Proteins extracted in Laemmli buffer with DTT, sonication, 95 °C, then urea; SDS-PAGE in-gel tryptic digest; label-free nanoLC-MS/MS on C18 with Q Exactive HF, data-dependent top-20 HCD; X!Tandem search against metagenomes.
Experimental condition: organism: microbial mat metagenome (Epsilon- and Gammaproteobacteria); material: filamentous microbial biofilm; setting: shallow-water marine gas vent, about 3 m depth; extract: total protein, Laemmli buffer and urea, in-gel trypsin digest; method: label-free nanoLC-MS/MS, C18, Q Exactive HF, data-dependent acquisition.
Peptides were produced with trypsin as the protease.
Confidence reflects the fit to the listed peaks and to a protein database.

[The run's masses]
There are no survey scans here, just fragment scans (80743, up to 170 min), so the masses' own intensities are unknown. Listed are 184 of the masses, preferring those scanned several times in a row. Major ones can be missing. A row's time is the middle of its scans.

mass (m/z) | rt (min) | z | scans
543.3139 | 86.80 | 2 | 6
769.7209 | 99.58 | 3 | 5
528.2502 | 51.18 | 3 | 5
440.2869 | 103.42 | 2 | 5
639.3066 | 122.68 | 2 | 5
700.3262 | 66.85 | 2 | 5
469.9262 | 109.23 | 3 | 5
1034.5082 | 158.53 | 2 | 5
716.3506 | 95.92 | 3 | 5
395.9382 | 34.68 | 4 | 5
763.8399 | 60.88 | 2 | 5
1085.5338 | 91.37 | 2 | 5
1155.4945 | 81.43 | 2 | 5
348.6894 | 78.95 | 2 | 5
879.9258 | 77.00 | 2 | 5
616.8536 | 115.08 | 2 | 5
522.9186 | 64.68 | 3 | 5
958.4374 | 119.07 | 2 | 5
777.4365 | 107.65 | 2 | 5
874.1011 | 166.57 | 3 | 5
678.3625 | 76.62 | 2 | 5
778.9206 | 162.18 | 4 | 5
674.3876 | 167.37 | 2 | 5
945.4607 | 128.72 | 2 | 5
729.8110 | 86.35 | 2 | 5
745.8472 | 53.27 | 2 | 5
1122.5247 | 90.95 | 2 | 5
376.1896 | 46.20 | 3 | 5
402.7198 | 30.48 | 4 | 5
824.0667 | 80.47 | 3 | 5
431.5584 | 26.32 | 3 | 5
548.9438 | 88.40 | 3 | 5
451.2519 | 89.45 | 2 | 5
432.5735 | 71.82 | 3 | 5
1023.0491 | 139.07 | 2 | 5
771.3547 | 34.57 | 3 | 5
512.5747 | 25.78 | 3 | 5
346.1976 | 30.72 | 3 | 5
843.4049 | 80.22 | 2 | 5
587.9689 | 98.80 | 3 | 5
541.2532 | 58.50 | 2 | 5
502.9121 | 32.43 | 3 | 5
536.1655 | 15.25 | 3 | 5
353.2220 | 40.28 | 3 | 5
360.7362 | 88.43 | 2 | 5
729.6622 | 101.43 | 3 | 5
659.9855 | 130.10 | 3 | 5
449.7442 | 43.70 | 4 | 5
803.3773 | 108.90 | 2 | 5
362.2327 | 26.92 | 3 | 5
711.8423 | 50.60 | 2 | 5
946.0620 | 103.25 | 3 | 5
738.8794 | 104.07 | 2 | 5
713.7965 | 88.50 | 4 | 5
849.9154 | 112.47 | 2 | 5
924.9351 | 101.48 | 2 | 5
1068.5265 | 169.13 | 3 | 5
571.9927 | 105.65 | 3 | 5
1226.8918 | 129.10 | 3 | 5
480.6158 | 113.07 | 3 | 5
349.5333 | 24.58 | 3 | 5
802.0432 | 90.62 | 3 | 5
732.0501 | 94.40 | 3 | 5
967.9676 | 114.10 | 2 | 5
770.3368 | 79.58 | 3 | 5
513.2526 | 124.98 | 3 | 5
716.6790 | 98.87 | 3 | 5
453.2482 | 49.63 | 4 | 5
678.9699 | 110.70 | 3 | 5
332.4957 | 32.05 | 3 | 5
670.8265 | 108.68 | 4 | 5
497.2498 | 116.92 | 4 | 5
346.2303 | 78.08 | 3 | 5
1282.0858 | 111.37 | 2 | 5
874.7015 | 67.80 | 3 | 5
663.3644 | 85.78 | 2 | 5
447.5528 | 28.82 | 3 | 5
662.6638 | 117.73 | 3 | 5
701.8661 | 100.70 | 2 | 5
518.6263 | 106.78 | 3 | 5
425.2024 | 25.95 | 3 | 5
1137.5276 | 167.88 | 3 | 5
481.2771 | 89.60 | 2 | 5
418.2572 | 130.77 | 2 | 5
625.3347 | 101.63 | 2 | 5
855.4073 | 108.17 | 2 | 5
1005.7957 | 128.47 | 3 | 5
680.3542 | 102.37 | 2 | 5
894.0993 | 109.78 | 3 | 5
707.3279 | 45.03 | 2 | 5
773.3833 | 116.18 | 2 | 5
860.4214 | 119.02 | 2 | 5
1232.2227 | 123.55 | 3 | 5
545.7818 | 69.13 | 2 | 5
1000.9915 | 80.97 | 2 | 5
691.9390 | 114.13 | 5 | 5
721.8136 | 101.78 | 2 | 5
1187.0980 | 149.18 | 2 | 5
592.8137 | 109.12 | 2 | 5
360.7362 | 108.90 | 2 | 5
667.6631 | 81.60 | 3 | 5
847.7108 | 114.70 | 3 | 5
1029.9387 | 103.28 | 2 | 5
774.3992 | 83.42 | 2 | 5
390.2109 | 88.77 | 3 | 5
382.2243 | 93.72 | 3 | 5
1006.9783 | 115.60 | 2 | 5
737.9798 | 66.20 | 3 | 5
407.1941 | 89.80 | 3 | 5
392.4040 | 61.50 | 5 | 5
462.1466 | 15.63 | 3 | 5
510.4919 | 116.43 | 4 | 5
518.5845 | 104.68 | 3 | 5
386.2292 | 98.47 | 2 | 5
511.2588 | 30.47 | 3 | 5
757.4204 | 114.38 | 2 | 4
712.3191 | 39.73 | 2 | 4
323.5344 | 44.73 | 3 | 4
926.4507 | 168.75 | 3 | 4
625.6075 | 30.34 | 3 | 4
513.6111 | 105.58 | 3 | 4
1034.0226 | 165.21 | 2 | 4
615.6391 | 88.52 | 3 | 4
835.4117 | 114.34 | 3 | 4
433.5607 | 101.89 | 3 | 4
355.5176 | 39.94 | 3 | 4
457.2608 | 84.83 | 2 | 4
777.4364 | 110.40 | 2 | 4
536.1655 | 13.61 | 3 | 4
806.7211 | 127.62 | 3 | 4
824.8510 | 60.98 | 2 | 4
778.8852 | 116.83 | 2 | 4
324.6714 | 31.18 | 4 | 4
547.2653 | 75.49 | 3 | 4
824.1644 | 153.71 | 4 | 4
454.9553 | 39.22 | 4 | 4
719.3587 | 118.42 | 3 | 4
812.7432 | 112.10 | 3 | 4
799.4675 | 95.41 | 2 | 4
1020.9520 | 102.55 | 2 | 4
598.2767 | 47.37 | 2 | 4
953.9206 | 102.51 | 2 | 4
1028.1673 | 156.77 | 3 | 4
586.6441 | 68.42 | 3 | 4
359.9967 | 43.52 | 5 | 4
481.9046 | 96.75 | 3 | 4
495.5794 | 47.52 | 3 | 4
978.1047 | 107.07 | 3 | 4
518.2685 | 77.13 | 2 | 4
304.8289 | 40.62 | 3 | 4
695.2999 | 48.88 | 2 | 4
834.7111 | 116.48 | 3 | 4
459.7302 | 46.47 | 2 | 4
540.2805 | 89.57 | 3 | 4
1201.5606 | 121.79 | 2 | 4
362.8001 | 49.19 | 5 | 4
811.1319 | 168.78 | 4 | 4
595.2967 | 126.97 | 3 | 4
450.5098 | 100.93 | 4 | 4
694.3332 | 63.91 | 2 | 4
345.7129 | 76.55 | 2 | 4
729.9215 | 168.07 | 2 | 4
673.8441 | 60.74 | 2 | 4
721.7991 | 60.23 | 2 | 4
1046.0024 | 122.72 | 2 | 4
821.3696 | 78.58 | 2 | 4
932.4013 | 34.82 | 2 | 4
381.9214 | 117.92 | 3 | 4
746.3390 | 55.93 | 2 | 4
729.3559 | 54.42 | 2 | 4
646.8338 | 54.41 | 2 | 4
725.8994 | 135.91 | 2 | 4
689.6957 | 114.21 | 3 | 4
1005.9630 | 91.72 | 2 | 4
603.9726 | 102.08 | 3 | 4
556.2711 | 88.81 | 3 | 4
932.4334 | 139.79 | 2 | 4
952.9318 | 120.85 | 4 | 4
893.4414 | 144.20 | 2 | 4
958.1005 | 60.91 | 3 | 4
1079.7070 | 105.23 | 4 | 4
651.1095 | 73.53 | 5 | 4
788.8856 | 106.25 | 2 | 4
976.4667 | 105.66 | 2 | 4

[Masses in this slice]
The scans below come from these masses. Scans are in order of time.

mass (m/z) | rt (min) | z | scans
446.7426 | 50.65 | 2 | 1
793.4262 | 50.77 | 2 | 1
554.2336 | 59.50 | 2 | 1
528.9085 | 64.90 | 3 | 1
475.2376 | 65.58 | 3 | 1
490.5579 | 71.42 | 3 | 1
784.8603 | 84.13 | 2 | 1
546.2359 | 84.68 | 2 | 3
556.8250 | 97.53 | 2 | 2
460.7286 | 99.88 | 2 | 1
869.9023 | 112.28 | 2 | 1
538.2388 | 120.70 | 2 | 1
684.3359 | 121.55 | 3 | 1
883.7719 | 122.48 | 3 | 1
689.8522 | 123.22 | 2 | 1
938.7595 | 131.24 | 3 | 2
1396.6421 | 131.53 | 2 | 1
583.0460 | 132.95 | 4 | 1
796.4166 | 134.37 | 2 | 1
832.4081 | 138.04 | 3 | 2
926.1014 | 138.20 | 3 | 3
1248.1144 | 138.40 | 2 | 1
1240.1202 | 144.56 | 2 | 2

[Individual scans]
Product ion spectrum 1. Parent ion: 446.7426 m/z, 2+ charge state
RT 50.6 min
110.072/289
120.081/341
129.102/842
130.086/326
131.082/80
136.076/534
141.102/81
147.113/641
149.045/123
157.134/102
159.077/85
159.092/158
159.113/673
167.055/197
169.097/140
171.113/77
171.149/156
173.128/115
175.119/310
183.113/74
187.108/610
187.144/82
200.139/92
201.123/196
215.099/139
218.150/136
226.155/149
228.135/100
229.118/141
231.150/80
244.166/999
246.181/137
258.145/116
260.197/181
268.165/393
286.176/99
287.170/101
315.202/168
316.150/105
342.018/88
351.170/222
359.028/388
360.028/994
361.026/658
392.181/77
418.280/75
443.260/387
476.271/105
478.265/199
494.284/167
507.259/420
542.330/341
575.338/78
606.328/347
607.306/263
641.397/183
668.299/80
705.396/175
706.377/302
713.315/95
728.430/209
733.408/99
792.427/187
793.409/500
Fragment ions: 147.113 (y1 +K), 244.166 (y2 +P), 315.202 (y3 +A), 478.265 (y4 +Y), 607.306 (y5 +E), 706.377 (y6 +V), 793.409 (y7 +S), 187.108 (b2 +VS), 286.176 (b3 +V), 129.102 (y1-H2O), 130.086 (y1-NH3), 226.155 (y2-H2O), 169.097 (b2-H2O), 268.165 (b3-H2O), 159.113 (a2), 316.150 (int(SVE)), 392.181 (int(VEY)), 136.076 (immonium Y)
Matches:
- VSVEYAPK - almost certain

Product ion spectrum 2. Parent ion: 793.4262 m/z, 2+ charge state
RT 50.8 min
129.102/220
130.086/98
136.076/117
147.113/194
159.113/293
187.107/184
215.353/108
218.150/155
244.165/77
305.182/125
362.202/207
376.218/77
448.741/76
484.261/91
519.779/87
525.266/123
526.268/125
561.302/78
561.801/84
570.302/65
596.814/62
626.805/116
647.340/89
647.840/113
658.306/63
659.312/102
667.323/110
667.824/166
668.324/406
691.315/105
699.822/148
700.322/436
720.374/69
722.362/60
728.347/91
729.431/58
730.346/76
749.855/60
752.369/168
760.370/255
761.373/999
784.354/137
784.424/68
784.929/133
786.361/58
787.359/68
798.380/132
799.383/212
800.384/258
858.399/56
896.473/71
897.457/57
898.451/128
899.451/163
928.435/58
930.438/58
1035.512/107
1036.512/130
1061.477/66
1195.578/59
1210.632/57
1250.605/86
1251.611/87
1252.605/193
Fragment ions: 147.113 (y1 +K), 376.218 (y3 +TQ), 896.473 (b8), 448.741 (b8++), 484.261 (b9++ +A), 519.779 (b10++ +A), 570.302 (b11++ +T), 1210.632 (b12 +A), 720.374 (b14++ +TQ), 129.102 (y1-H2O), 130.086 (y1-NH3), 561.302 (b11-H2O++), 596.814 (b12-H2O++), 647.340 (b13-H2O++), 784.424 (precursor-H2O++), 561.801 (b11-H2O++ iso1), 647.840 (b13-H2O++ iso1)
Matches:
- RGLMTTVHAATATQK - highly likely

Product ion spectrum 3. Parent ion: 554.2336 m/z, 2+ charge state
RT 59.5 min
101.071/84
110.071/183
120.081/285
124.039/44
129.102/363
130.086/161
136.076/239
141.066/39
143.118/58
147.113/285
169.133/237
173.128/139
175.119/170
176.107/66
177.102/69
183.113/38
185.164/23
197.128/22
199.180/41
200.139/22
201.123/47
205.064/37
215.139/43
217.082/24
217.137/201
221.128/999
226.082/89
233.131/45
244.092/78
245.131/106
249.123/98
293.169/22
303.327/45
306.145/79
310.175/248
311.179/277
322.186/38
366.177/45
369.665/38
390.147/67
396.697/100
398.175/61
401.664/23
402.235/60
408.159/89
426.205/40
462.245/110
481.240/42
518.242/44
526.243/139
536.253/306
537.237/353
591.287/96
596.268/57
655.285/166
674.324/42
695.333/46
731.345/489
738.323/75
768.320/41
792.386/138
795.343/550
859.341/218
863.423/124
Fragment ions: 175.119 (y1 +R), 322.186 (y2 +F), 526.243 (y4 +GM[Oxidation]), 655.285 (y5 +E), 401.664 (y6++ +M[Oxidation]), 859.341 (y7 +G), 249.123 (b2 +TF), 306.145 (b3 +G), 462.245 (y4-CH4SO), 591.287 (y5-CH4SO), 738.323 (y6-CH4SO), 369.665 (y6-CH4SO++), 795.343 (y7-CH4SO), 221.128 (a2), 120.081 (immonium F)
Matches:
- TFGM[Oxidation]EGM[Oxidation]FR - almost certain

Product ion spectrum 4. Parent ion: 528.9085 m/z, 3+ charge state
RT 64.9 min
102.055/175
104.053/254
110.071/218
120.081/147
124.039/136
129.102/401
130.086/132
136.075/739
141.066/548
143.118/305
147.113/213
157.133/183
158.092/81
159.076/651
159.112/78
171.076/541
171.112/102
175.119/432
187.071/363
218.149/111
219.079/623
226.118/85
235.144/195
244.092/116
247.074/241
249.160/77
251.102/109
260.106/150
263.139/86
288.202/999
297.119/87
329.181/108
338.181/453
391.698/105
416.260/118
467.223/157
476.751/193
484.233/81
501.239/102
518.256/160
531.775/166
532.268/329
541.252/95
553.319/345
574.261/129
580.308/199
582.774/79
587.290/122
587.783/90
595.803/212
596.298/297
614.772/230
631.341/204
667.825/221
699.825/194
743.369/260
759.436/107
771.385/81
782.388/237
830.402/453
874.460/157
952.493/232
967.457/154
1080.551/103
Fragment ions: 175.119 (y1 +R), 338.181 (y2 +Y), 467.223 (y3 +E), 580.308 (y4 +L), 743.369 (y5 +Y), 830.402 (y6 +S), 967.457 (y7 +H), 484.233 (y7++), 541.252 (y8++ +N), 614.772 (y9++ +M[Oxidation]), 699.825 (y11++ +GI), 187.071 (b2 +GE), 244.092 (b3 +G), 158.092 (y1-NH3), 582.774 (y9-CH4SO++), 667.825 (y11-CH4SO++), 159.076 (a2), 102.055 (immonium E), 104.053 (immonium M), 110.071 (immonium H), 136.075 (immonium Y)
Matches:
- GEGIM[Oxidation]NHSYLEYR - almost certain

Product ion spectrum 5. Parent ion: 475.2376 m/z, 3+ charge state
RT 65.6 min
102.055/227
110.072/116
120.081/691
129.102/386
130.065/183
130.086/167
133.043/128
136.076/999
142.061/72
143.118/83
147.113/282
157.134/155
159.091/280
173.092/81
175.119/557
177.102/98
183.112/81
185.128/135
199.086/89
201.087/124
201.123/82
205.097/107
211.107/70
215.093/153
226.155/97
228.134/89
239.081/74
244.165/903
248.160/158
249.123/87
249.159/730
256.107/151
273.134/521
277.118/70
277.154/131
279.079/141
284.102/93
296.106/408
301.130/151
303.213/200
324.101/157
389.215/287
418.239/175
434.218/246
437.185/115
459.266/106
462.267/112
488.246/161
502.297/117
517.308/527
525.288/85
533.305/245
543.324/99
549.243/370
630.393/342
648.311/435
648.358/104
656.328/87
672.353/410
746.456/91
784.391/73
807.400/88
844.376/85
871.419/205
Fragment ions: 147.113 (y1 +K), 303.213 (y2 +R), 418.239 (y3 +D), 517.308 (y4 +V), 630.393 (y5 +L), 324.101 (b2 +C[Carbamidomethyl]Y), 437.185 (b3 +L), 129.102 (y1-H2O), 130.086 (y1-NH3), 133.043 (a1), 296.106 (a2), 102.055 (immonium E), 136.076 (immonium Y)
Matches:
- C[Carbamidomethyl]YLNNELVDRK - almost certain
Likely co-fragmented peptide: LAAGAGLSQMHVNR, 3+, precursor 475.59. Ions: 175.119 (y1), 185.128 (b2), 525.288 (y4), 656.328 (y5), 784.391 (y6), 871.419 (y7)

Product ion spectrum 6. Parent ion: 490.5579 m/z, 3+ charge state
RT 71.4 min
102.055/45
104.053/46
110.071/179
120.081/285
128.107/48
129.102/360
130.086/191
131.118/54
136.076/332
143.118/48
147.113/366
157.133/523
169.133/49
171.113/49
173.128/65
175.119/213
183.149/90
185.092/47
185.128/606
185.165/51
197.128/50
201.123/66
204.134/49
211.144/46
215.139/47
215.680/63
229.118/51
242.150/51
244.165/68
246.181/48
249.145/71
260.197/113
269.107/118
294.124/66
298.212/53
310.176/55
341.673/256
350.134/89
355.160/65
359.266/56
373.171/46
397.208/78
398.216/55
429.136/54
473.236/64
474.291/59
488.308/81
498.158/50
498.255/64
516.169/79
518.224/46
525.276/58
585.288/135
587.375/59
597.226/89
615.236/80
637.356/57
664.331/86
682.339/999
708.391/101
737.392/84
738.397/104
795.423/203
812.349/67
Fragment ions: 147.113 (y1 +K), 260.197 (y2 +I), 359.266 (y3 +V), 474.291 (y4 +D), 637.356 (y5 +Y), 708.391 (y6 +A), 269.107 (b2 +MH), 429.136 (b3 +C[Carbamidomethyl]), 516.169 (b4 +S), 615.236 (b5 +V), 129.102 (y1-H2O), 130.086 (y1-NH3), 310.176 (y5-H2O++), 498.158 (b4-H2O), 597.226 (b5-H2O), 350.134 (int(AYD)), 104.053 (immonium M), 110.071 (immonium H), 136.076 (immonium Y)
Matches:
- MHC[Carbamidomethyl]SVM[Oxidation]AYDVIK - almost certain

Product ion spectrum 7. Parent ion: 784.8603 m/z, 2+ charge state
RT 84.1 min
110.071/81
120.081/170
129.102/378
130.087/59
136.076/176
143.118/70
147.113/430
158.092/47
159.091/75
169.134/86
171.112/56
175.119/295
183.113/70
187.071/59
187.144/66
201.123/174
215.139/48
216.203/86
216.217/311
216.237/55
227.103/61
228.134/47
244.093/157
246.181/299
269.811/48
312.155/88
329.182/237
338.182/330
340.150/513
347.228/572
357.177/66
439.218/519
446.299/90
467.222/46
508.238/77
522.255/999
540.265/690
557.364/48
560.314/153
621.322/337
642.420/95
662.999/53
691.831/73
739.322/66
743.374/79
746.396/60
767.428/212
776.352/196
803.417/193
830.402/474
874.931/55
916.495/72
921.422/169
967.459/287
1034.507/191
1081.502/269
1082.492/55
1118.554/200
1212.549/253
Compared with scan 4, this peptide measures about 16.00 Da lighter. Shared peaks include that scan's b2, b3, y1, y2, y3, y5, y6 and y7. Moved by the same mass, divided by the ion's charge: that scan's y11++ to 691.831.
Fragment ions: 175.119 (y1 +R), 338.182 (y2 +Y), 467.222 (y3 +E), 743.374 (y5 +YL), 830.402 (y6 +S), 967.459 (y7 +H), 1081.502 (y8 +N), 1212.549 (y9 +M), 691.831 (y11++ +GI), 187.071 (b2 +GE), 244.093 (b3 +G), 357.177 (b4 +I), 739.322 (b7 +MNH), 158.092 (y1-NH3), 329.182 (a4), 776.352 (precursor-NH3++), 110.071 (immonium H), 136.076 (immonium Y)
Matches:
- GEGIMNHSYLEYR - almost certain

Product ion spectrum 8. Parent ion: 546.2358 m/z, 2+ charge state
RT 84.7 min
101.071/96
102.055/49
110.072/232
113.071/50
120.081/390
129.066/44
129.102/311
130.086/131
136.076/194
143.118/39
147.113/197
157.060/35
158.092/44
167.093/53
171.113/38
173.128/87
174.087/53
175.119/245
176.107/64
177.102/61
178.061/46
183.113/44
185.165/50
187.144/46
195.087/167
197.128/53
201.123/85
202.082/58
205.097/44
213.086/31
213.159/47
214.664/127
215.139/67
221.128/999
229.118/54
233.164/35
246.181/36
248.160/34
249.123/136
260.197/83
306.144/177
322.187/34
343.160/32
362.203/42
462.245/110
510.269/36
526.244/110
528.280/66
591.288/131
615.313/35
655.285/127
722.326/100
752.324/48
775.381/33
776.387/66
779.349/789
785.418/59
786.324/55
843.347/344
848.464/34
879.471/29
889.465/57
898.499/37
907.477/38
Compared with scan 3, the neutral mass is about 16.00 Da lighter. The peaks in common include scan 3's b2, b3, y1, y2, y4 and y5. Moved by the same mass: that scan's y7 to 843.347.
Fragment ions: 175.119 (y1 +R), 322.187 (y2 +F), 526.244 (y4 +GM[Oxidation]), 655.285 (y5 +E), 786.324 (y6 +M), 843.347 (y7 +G), 249.123 (b2 +TF), 306.144 (b3 +G), 158.092 (y1-NH3), 462.245 (y4-CH4SO), 591.288 (y5-CH4SO), 722.326 (y6-CH4SO), 779.349 (y7-CH4SO), 221.128 (a2), 102.055 (immonium E), 120.081 (immonium F)
Matches:
- TFGMEGM[Oxidation]FR - almost certain

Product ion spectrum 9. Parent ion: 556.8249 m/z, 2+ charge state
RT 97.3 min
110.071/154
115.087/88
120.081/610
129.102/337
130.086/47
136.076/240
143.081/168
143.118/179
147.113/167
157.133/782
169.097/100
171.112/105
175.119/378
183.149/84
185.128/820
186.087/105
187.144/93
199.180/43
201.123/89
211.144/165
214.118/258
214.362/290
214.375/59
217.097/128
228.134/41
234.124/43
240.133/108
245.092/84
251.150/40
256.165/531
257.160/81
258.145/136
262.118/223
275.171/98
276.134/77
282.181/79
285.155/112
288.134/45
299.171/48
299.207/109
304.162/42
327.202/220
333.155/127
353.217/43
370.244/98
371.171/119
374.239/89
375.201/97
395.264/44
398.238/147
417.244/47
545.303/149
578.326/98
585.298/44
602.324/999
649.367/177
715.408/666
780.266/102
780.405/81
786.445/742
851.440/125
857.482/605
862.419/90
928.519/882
Fragment ions: 175.119 (y1 +R), 304.162 (y2 +E), 417.244 (y3 +I), 545.303 (y4 +Q), 602.324 (y5 +G), 715.408 (y6 +L), 786.445 (y7 +A), 857.482 (y8 +A), 928.519 (y9 +A), 185.128 (b2 +AL), 256.165 (b3 +A), 327.202 (b4 +A), 398.238 (b5 +A), 585.298 (y5-NH3), 157.133 (a2), 299.207 (a4), 370.244 (a5), 115.087 (int(AA-CO)), 143.081 (int(AA)), 143.118 (int(LG-CO)), 171.112 (int(LG)), 186.087 (int(GQ)), 214.118 (int(AAA)), 299.171 (int(LGQ))
Matches:
- ALAAALGQIER - almost certain

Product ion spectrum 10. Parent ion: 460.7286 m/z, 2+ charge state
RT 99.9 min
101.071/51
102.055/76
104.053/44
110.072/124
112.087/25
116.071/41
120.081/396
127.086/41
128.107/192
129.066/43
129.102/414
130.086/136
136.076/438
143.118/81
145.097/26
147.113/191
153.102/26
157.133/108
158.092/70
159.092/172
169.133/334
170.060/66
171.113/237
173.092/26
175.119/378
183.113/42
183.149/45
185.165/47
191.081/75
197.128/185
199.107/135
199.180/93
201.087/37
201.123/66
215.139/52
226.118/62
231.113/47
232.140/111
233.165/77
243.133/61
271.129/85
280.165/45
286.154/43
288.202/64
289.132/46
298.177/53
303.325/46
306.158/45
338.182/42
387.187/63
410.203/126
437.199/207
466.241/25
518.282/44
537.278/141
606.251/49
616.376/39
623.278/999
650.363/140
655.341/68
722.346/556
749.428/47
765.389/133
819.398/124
Fragment ions: 175.119 (y1 +R), 306.158 (y2 +M), 437.199 (y3 +M), 623.278 (y4 +W), 722.346 (y5 +V), 819.398 (y6 +P), 410.203 (y6++), 199.107 (b2 +TP), 298.177 (b3 +V), 158.092 (y1-NH3), 289.132 (y2-NH3), 606.251 (y4-NH3), 280.165 (b3-H2O), 466.241 (b4-H2O), 171.113 (a2), 169.133 (int(PV-CO)), 197.128 (int(PV)), 286.154 (int(VW)), 104.053 (immonium M), 112.087 (immonium R-NH3), 159.092 (immonium W)
Matches:
- TPVWMMR - almost certain

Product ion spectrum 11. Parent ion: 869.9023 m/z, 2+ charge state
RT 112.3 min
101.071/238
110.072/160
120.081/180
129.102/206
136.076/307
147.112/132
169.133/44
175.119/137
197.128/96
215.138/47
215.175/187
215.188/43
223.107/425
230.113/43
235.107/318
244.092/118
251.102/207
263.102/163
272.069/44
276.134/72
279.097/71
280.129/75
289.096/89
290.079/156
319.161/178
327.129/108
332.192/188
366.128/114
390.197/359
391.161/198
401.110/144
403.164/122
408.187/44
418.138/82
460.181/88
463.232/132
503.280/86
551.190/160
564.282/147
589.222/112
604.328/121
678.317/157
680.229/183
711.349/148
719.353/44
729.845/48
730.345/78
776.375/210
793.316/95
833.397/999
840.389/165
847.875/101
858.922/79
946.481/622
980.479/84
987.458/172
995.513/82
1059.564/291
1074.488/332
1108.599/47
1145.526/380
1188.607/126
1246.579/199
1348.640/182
Fragment ions: 147.112 (y1 +K), 319.161 (y3 +GD), 390.197 (y4 +A), 503.280 (y5 +I), 604.328 (y6 +T), 719.353 (y7 +D), 776.375 (y8 +G), 833.397 (y9 +G), 946.481 (y10 +I), 1059.564 (y11 +I), 1188.607 (y12 +E), 1348.640 (y13 +C[Carbamidomethyl]), 263.102 (b2 +DF), 391.161 (b3 +Q), 551.190 (b4 +C[Carbamidomethyl]), 680.229 (b5 +E), 793.316 (b6 +I), 129.102 (y1-H2O), 729.845 (y14-H2O++), 235.107 (a2), 197.128 (int(TI-H2O)), 215.138 (int(TI)), 244.092 (int(AGD)), 272.069 (int(C[Carbamidomethyl]E-H2O)), 276.134 (int(FQ)), 289.096 (int(QC[Carbamidomethyl])), 290.079 (int(C[Carbamidomethyl]E)), 403.164 (int(C[Carbamidomethyl]EI)), 418.138 (int(QC[Carbamidomethyl]E)), 101.071 (immonium Q), 120.081 (immonium F), 730.345 (y14-H2O++ iso1)
Matches:
- DFQC[Carbamidomethyl]EIIGGDTIAGDK - almost certain

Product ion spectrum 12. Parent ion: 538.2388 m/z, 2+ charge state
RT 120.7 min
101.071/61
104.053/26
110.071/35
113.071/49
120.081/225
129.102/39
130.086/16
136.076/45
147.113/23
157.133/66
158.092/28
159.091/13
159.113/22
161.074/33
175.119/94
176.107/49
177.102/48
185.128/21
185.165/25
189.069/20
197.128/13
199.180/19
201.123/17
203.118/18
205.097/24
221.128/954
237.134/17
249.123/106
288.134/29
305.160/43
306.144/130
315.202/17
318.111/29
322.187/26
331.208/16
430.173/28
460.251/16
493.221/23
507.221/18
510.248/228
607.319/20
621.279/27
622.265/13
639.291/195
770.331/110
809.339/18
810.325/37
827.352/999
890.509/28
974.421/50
Relative to scan 8, the neutral mass is about 15.99 Da lighter. Recurring here: scan 8's b2, b3, y1 and y2. Shifted by that mass: that scan's y4 to 510.248, y5 to 639.291, y6 to 770.331, y7 to 827.352.
Fragment ions: 175.119 (y1 +R), 322.187 (y2 +F), 510.248 (y4 +GM), 639.291 (y5 +E), 770.331 (y6 +M), 827.352 (y7 +G), 974.421 (y8 +F), 249.123 (b2 +TF), 306.144 (b3 +G), 158.092 (y1-NH3), 305.160 (y2-NH3), 493.221 (y4-NH3), 621.279 (y5-H2O), 622.265 (y5-NH3), 809.339 (y7-H2O), 810.325 (y7-NH3), 288.134 (b3-H2O), 221.128 (a2), 161.074 (int(GM-CO)), 177.102 (int(FG-CO)), 189.069 (int(GM)), 205.097 (int(FG)), 318.111 (int(GME)), 104.053 (immonium M), 120.081 (immonium F)
Matches:
- TFGMEGMFR - almost certain

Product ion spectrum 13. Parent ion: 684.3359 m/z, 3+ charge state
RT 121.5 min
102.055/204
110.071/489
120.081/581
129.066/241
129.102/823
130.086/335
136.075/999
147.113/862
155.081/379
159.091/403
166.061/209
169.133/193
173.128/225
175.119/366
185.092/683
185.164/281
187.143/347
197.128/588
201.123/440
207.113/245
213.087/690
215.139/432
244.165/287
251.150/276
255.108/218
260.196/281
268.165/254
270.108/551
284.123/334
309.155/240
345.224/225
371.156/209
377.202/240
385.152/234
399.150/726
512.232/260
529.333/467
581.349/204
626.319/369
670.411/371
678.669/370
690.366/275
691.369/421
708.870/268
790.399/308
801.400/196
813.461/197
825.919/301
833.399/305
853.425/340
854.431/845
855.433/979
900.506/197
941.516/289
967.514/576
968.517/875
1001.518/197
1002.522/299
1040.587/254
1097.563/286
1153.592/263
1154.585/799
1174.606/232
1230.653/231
Fragment ions: 147.113 (y1 +K), 260.196 (y2 +L), 529.333 (y5 +PTA), 813.461 (y7 +FH), 941.516 (y8 +Q), 1040.587 (y9 +V), 833.399 (y14++), 129.066 (b2 +AG), 129.102 (y1-H2O), 130.086 (y1-NH3), 801.400 (y14-CH4SO++), 255.108 (b4-H2O), 102.055 (immonium E), 110.071 (immonium H), 120.081 (immonium F)
Matches:
- AGGSLSDM[Oxidation]EFVQFHPTALK - highly likely

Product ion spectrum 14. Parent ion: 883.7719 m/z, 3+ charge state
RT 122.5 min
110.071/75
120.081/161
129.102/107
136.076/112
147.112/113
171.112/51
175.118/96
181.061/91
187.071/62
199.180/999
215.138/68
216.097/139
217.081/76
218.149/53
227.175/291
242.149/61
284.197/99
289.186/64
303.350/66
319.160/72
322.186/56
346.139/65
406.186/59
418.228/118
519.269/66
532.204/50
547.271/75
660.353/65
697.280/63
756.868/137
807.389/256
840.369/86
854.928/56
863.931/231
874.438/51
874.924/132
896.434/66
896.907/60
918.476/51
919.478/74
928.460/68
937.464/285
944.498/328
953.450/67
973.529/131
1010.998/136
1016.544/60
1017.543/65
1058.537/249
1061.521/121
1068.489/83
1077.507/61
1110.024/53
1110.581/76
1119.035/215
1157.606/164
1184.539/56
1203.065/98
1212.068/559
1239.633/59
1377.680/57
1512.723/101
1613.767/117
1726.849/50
Fragment ions: 147.112 (y1 +K), 218.149 (y2 +A), 289.186 (y3 +A), 418.228 (y4 +E), 547.271 (y5 +E), 660.353 (y6 +I), 973.529 (y9 +GQK), 1110.581 (y10 +H), 1239.633 (y11 +E), 1512.723 (y14 +GTD), 756.868 (y14++), 1613.767 (y15 +T), 807.389 (y15++), 1726.849 (y16 +L), 863.931 (y16++), 937.464 (y17++ +F), 1010.998 (y18++ +F), 1061.521 (y19++ +T), 1119.035 (y20++ +D), 1212.068 (y22++ +GE), 227.175 (b2 +LI), 284.197 (b3 +G), 129.102 (y1-H2O), 854.928 (y16-H2O++), 928.460 (y17-H2O++), 1110.024 (y20-H2O++), 1203.065 (y22-H2O++), 199.180 (a2), 171.112 (int(IG)), 187.071 (int(GE)), 215.138 (int(LT)), 217.081 (int(DT)), 110.071 (immonium H), 120.081 (immonium F)
Matches:
- LIGEDTFFLTGTDEHGQKIEEAAK - almost certain

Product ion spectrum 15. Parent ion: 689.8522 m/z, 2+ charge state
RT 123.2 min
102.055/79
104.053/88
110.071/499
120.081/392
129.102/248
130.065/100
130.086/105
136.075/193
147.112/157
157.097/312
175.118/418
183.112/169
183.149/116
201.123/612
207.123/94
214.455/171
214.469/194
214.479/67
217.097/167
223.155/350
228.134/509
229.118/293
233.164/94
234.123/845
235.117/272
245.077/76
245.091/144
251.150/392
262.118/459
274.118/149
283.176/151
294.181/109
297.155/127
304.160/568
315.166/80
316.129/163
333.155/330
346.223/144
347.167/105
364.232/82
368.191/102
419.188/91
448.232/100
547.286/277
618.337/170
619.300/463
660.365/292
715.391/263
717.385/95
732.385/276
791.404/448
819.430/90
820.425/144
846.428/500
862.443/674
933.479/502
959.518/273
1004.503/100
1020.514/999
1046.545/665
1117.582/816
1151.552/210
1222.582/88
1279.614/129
Fragment ions: 175.118 (y1 +R), 347.167 (y3 +GD), 547.286 (y5 +SL), 660.365 (y6 +L), 791.404 (y7 +M), 862.443 (y8 +A), 933.479 (y9 +A), 1020.514 (y10 +S), 1151.552 (y11 +M), 1222.582 (y12 +A), 1279.614 (y13 +G), 157.097 (b2 +VG), 228.134 (b3 +A), 129.102 (a2), 104.053 (immonium M)
Matches:
- VGAMSAAMLSLGDR - highly likely

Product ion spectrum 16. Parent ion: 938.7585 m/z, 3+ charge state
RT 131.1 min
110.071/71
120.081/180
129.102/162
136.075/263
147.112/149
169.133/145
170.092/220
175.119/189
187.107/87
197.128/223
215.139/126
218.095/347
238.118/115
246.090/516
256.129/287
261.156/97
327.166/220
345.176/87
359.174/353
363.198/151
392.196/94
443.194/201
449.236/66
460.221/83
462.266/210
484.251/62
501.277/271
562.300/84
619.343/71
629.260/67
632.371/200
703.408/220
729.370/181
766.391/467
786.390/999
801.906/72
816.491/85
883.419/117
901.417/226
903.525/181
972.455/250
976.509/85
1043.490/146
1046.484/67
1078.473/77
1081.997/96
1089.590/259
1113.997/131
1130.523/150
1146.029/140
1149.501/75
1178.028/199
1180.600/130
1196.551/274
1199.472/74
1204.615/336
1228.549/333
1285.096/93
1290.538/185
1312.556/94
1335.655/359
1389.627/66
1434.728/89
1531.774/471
Fragment ions: 175.119 (y1 +R), 501.277 (y4 +PQT), 729.370 (y6 +PM), 786.390 (y7 +G), 901.417 (y8 +D), 972.455 (y9 +A), 1043.490 (y10 +A), 1130.523 (y11 +S), 1389.627 (y13 +VC[Carbamidomethyl]), 1078.473 (y20++), 1113.997 (y21++ +A), 1178.028 (y23++ +GA), 1228.549 (y24++ +T), 1285.096 (y25++ +I), 246.090 (b2 +NM), 359.174 (b3 +I), 460.221 (b4 +T), 1199.472 (b12), 1312.556 (b13 +I), 484.251 (y4-NH3), 1046.484 (y20-CH4SO++), 1081.997 (y21-CH4SO++), 1146.029 (y23-CH4SO++), 1196.551 (y24-CH4SO++), 443.194 (b4-NH3), 218.095 (a2), 197.128 (int(IT-H2O)), 215.139 (int(IT)), 327.166 (int(PQT))
Matches:
- NMITGAAQM[Oxidation]DGAILVC[Carbamidomethyl]SAADGPMPQTR, carrying a sodium ion in place of a proton (+21.982 Da) at an undetermined site - highly likely

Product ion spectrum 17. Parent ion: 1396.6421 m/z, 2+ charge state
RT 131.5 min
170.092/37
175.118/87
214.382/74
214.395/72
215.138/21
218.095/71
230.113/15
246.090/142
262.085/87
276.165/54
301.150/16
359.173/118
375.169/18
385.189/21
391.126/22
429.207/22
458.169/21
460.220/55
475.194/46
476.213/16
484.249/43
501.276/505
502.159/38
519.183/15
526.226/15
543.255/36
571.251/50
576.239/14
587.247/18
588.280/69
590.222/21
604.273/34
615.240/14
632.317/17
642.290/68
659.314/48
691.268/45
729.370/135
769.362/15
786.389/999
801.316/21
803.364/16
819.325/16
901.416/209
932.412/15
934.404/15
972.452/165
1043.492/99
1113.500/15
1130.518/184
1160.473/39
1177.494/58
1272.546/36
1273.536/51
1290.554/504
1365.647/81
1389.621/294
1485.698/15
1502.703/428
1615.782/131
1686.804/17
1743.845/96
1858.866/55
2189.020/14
Compared with scan 16, the neutral mass is about 21.98 Da lighter. Shared peaks include that scan's y4, y6, y7, y8, y9, y10, y11 and y13. Moved by the same mass: scan 16's b12 to 1177.494.
Fragment ions: 175.118 (y1 +R), 276.165 (y2 +T), 501.276 (y4 +PQ), 632.317 (y5 +M), 729.370 (y6 +P), 786.389 (y7 +G), 901.416 (y8 +D), 972.452 (y9 +A), 1043.492 (y10 +A), 1130.518 (y11 +S), 1290.554 (y12 +C[Carbamidomethyl]), 1389.621 (y13 +V), 1502.703 (y14 +L), 1615.782 (y15 +I), 1743.845 (y17 +GA), 1858.866 (y18 +D), 246.090 (b2 +NM), 359.173 (b3 +I), 460.220 (b4 +T), 588.280 (b6 +GA), 659.314 (b7 +A), 934.404 (b9 +QM[Oxidation]), 1177.494 (b12 +DGA), 484.249 (y4-NH3), 1113.500 (y11-NH3), 571.251 (b6-NH3), 642.290 (b7-NH3), 769.362 (b8-H2O), 1160.473 (b12-NH3), 1485.698 (b15-NH3), 218.095 (a2), 215.138 (int(IT)), 230.113 (int(QT)), 301.150 (int(TGAA)), 391.126 (int(QM[Oxidation]D))
Matches:
- NMITGAAQM[Oxidation]DGAILVC[Carbamidomethyl]SAADGPMPQTR - almost certain

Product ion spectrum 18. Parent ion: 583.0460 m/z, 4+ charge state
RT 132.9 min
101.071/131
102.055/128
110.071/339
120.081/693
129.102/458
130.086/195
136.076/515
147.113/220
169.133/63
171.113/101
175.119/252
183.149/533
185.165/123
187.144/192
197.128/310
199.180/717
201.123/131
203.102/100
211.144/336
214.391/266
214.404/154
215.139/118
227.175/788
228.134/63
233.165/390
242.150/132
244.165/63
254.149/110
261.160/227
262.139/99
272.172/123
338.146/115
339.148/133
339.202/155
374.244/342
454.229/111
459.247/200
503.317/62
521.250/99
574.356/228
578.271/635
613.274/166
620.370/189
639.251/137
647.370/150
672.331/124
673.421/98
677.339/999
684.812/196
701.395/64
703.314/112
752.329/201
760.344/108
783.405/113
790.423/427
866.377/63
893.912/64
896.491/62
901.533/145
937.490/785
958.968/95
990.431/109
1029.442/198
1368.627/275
Fragment ions: 175.119 (y1 +R), 459.247 (y3 +HF), 703.314 (y5 +ED), 866.377 (y6 +Y), 1029.442 (y7 +Y), 1368.627 (y10 +PLE), 684.812 (y10++), 958.968 (y15++), 215.139 (b2 +IT), 893.912 (y14-NH3++), 197.128 (b2-H2O), 187.144 (a2), 339.202 (int(PLQ)), 101.071 (immonium Q), 102.055 (immonium E), 110.071 (immonium H), 120.081 (immonium F), 136.076 (immonium Y)
Matches:
- ITTPLQIGHPLEYYEDHFR - highly likely

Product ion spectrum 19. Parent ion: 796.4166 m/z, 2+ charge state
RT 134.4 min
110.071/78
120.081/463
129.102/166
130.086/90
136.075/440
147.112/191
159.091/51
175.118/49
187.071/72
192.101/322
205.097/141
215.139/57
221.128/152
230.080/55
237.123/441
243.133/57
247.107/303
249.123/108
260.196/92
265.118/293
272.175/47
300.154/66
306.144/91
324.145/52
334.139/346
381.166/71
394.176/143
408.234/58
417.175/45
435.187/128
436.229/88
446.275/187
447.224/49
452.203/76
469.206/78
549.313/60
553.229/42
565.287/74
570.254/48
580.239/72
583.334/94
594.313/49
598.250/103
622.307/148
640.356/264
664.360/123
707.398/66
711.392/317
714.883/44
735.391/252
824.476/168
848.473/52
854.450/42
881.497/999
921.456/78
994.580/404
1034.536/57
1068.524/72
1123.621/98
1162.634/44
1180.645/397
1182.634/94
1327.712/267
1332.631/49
Fragment ions: 147.112 (y1 +K), 260.196 (y2 +I), 446.275 (y3 +W), 583.334 (y4 +H), 640.356 (y5 +G), 711.392 (y6 +A), 824.476 (y7 +L), 881.497 (y8 +G), 994.580 (y9 +I), 1123.621 (y10 +E), 1180.645 (y11 +G), 1327.712 (y12 +F), 664.360 (y12++), 714.883 (y13++ +T), 265.118 (b2 +YT), 469.206 (b4 +FG), 598.250 (b5 +E), 1332.631 (b12), 129.102 (y1-H2O), 130.086 (y1-NH3), 1162.634 (y11-H2O), 247.107 (b2-H2O), 394.176 (b3-H2O), 580.239 (b5-H2O), 237.123 (a2), 570.254 (a5), 187.071 (int(GE)), 205.097 (int(FG)), 215.139 (int(EI-CO)), 221.128 (int(TF-CO)), 243.133 (int(EI)), 249.123 (int(TF)), 300.154 (int(GEI)), 306.144 (int(TFG)), 324.145 (int(HW)), 334.139 (int(FGE)), 381.166 (int(GHW)), 435.187 (int(TFGE)), 447.224 (int(FGEI)), 452.203 (int(AGHW)), 110.071 (immonium H), 120.081 (immonium F), 136.075 (immonium Y), 159.091 (immonium W)
Matches:
- YTFGEIGLAGHWIK - almost certain

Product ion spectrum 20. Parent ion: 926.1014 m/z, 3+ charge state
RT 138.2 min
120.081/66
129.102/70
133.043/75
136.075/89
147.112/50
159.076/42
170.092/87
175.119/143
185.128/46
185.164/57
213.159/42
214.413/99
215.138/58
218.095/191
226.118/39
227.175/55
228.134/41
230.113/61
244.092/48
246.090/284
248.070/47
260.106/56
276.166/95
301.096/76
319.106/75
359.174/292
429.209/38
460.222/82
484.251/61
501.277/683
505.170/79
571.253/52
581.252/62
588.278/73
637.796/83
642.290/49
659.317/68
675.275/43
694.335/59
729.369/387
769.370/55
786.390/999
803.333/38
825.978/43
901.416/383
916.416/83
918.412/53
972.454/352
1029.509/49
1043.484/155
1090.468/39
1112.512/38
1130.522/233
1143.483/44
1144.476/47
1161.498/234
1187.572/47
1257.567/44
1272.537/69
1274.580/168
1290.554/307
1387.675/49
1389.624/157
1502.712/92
Against scan 17, this peptide measures about 15.99 Da lighter. Recurring here: scan 17's y7, y8, y9, y10, y11, y12, y13 and y14. Shifted by that mass: scan 17's b9 to 918.412, b12 to 1161.498.
Fragment ions: 175.119 (y1 +R), 276.166 (y2 +T), 501.277 (y4 +PQ), 729.369 (y6 +PM), 786.390 (y7 +G), 901.416 (y8 +D), 972.454 (y9 +A), 1043.484 (y10 +A), 1130.522 (y11 +S), 1290.554 (y12 +C[Carbamidomethyl]), 1389.624 (y13 +V), 1502.712 (y14 +L), 246.090 (b2 +NM), 359.174 (b3 +I), 460.222 (b4 +T), 588.278 (b6 +GA), 659.317 (b7 +A), 918.412 (b9 +QM), 1090.468 (b11 +DG), 1161.498 (b12 +A), 1274.580 (b13 +I), 1387.675 (b14 +L), 484.251 (y4-NH3), 1112.512 (y11-H2O), 1272.537 (y12-H2O), 571.253 (b6-NH3), 642.290 (b7-NH3), 769.370 (b8-H2O), 1143.483 (b12-H2O), 1144.476 (b12-NH3), 1257.567 (b13-NH3), 218.095 (a2), 159.076 (int(TG)), 185.128 (int(AI)), 185.164 (int(LV-CO)), 213.159 (int(LV)), 215.138 (int(IT)), 226.118 (int(PQ)), 227.175 (int(IL)), 230.113 (int(QT)), 244.092 (int(DGA)), 248.070 (int(C[Carbamidomethyl]S)), 260.106 (int(QM)), 301.096 (int(C[Carbamidomethyl]SA-H2O)), 319.106 (int(C[Carbamidomethyl]SA)), 133.043 (immonium C(cam))
Matches:
- NMITGAAQMDGAILVC[Carbamidomethyl]SAADGPMPQTR - almost certain

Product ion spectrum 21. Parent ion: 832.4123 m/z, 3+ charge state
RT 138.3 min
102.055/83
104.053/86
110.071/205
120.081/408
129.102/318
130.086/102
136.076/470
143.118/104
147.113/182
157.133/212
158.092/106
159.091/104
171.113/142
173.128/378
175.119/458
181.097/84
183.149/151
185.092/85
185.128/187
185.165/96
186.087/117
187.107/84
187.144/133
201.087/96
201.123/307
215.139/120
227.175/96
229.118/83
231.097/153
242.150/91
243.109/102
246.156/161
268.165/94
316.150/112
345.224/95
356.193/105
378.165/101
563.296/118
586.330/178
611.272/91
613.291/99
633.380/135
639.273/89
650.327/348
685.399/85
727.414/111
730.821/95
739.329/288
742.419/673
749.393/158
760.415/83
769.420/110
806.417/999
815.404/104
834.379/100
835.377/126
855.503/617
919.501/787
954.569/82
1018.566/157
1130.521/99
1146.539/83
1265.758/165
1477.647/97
Fragment ions: 175.119 (y1 +R), 246.156 (y2 +A), 345.224 (y3 +V), 563.296 (y5 +M[Oxidation]A), 650.327 (y6 +S), 749.393 (y7 +V), 806.417 (y8 +G), 919.501 (y9 +L), 1018.566 (y10 +V), 201.123 (b2 +SL), 316.150 (b3 +D), 1477.647 (b15), 158.092 (y1-NH3), 586.330 (y6-CH4SO), 685.399 (y7-CH4SO), 742.419 (y8-CH4SO), 855.503 (y9-CH4SO), 954.569 (y10-CH4SO), 173.128 (a2), 143.118 (int(LG-CO)), 171.113 (int(LG)), 186.087 (int(AN)), 187.107 (int(VS)), 229.118 (int(LD)), 242.150 (int(LGA)), 243.109 (int(GAN)), 356.193 (int(LGAN)), 102.055 (immonium E), 104.053 (immonium M), 136.076 (immonium Y)
Matches:
- SLDGTNNYGELGANAVLGVSM[Oxidation]AVAR - highly likely
- SLDGTNNYGELGANAVLGVSMAVSR - less likely
The fragments do not clearly separate these candidates.

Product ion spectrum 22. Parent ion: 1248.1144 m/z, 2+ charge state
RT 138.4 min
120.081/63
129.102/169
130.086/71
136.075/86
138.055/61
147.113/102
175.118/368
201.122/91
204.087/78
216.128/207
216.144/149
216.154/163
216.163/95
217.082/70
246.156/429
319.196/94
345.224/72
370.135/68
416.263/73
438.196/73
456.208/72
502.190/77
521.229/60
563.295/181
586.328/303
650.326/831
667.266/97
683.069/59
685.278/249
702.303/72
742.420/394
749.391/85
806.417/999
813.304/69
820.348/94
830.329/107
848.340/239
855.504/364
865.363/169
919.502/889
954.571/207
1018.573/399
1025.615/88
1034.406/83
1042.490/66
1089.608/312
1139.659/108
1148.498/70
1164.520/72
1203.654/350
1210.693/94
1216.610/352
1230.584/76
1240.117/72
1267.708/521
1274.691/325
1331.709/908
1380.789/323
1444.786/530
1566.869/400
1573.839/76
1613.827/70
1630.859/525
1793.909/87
The same neutral mass as scan 21, at another charge and at about the same time. Shared peaks include that scan's y2, y3, y5, y6, y7, y8, y9 and y10.
Fragment ions: 175.118 (y1 +R), 246.156 (y2 +A), 345.224 (y3 +V), 416.263 (y4 +A), 563.295 (y5 +M[Oxidation]), 650.326 (y6 +S), 749.391 (y7 +V), 806.417 (y8 +G), 919.502 (y9 +L), 1018.573 (y10 +V), 1089.608 (y11 +A), 1203.654 (y12 +N), 1274.691 (y13 +A), 1331.709 (y14 +G), 1444.786 (y15 +L), 1573.839 (y16 +E), 1630.859 (y17 +G), 1793.909 (y18 +Y), 201.122 (b2 +SL), 702.303 (b7), 865.363 (b8 +Y), 1164.520 (b11 +GEL), 586.328 (y6-CH4SO), 742.420 (y8-CH4SO), 855.504 (y9-CH4SO), 954.571 (y10-CH4SO), 1025.615 (y11-CH4SO), 1139.659 (y12-CH4SO), 1210.693 (y13-CH4SO), 1267.708 (y14-CH4SO), 1380.789 (y15-CH4SO), 1613.827 (y17-NH3), 456.208 (b5-H2O), 685.278 (b7-NH3), 848.340 (b8-NH3), 1034.406 (b10-NH3), 136.075 (immonium Y)
Matches:
- SLDGTNNYGELGANAVLGVSM[Oxidation]AVAR - more likely than not
- SLDGTNNYGELGANAVLGVSMAVSR - less likely
The fragments do not clearly separate these candidates.

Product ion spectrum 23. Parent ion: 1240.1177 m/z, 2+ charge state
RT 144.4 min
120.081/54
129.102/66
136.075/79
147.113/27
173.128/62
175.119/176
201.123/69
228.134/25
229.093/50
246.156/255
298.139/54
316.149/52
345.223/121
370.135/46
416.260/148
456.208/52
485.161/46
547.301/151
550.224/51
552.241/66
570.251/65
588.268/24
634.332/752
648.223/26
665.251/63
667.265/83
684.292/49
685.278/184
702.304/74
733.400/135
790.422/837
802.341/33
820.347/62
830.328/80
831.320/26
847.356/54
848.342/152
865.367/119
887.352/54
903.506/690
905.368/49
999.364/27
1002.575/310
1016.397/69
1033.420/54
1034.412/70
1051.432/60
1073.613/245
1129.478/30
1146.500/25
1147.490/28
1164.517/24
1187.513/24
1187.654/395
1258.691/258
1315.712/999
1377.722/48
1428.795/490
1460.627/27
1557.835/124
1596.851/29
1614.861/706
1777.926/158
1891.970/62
Against scan 21, the neutral mass is about 15.99 Da lighter. Shared peaks include that scan's b2, b3, y1, y2 and y3. Moved by the same mass: that scan's y5 to 547.301, y6 to 634.332, y7 to 733.400, y8 to 790.422, y9 to 903.506.
Fragment ions: 175.119 (y1 +R), 246.156 (y2 +A), 345.223 (y3 +V), 416.260 (y4 +A), 547.301 (y5 +M), 634.332 (y6 +S), 733.400 (y7 +V), 790.422 (y8 +G), 903.506 (y9 +L), 1002.575 (y10 +V), 1073.613 (y11 +A), 1187.654 (y12 +N), 1258.691 (y13 +A), 1315.712 (y14 +G), 1428.795 (y15 +L), 1557.835 (y16 +E), 1614.861 (y17 +G), 1777.926 (y18 +Y), 1891.970 (y19 +N), 201.123 (b2 +SL), 316.149 (b3 +D), 702.304 (b7), 865.367 (b8 +Y), 1051.432 (b10 +GE), 1164.517 (b11 +L), 1596.851 (y17-H2O), 298.139 (b3-H2O), 456.208 (b5-H2O), 570.251 (b6-H2O), 684.292 (b7-H2O), 685.278 (b7-NH3), 847.356 (b8-H2O), 848.342 (b8-NH3), 905.368 (b9-NH3), 1033.420 (b10-H2O), 1034.412 (b10-NH3), 1146.500 (b11-H2O), 1147.490 (b11-NH3), 1460.627 (b15-NH3), 173.128 (a2), 229.093 (int(NN)), 136.075 (immonium Y)
Matches:
- SLDGTNNYGELGANAVLGVSMAVAR - almost certain

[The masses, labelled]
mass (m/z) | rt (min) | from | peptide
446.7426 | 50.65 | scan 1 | VSVEYAPK
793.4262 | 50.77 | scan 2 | RGLMTTVHAATATQK
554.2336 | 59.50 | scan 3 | TFGM[Oxidation]EGM[Oxidation]FR
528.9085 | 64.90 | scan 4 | GEGIM[Oxidation]NHSYLEYR
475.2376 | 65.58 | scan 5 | C[Carbamidomethyl]YLNNELVDRK
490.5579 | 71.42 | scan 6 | MHC[Carbamidomethyl]SVM[Oxidation]AYDVIK
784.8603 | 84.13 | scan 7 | GEGIMNHSYLEYR
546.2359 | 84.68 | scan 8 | TFGMEGM[Oxidation]FR
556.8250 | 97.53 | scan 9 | ALAAALGQIER
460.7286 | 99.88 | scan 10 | TPVWMMR
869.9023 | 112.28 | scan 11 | DFQC[Carbamidomethyl]EIIGGDTIAGDK
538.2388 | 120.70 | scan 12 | TFGMEGMFR
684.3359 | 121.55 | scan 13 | AGGSLSDM[Oxidation]EFVQFHPTALK
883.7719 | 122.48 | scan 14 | LIGEDTFFLTGTDEHGQKIEEAAK
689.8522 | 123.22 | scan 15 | VGAMSAAMLSLGDR
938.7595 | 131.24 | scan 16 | NMITGAAQM[Oxidation]DGAILVC[Carbamidomethyl]SAADGPMPQTR, carrying a sodium ion in place of a proton (+21.982 Da) at an undetermined site
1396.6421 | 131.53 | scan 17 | NMITGAAQM[Oxidation]DGAILVC[Carbamidomethyl]SAADGPMPQTR
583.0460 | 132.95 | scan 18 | ITTPLQIGHPLEYYEDHFR
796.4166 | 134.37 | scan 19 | YTFGEIGLAGHWIK
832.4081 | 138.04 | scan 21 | SLDGTNNYGELGANAVLGVSM[Oxidation]AVAR
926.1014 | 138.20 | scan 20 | NMITGAAQMDGAILVC[Carbamidomethyl]SAADGPMPQTR
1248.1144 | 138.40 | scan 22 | SLDGTNNYGELGANAVLGVSM[Oxidation]AVAR (uncertain)
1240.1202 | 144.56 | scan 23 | SLDGTNNYGELGANAVLGVSMAVAR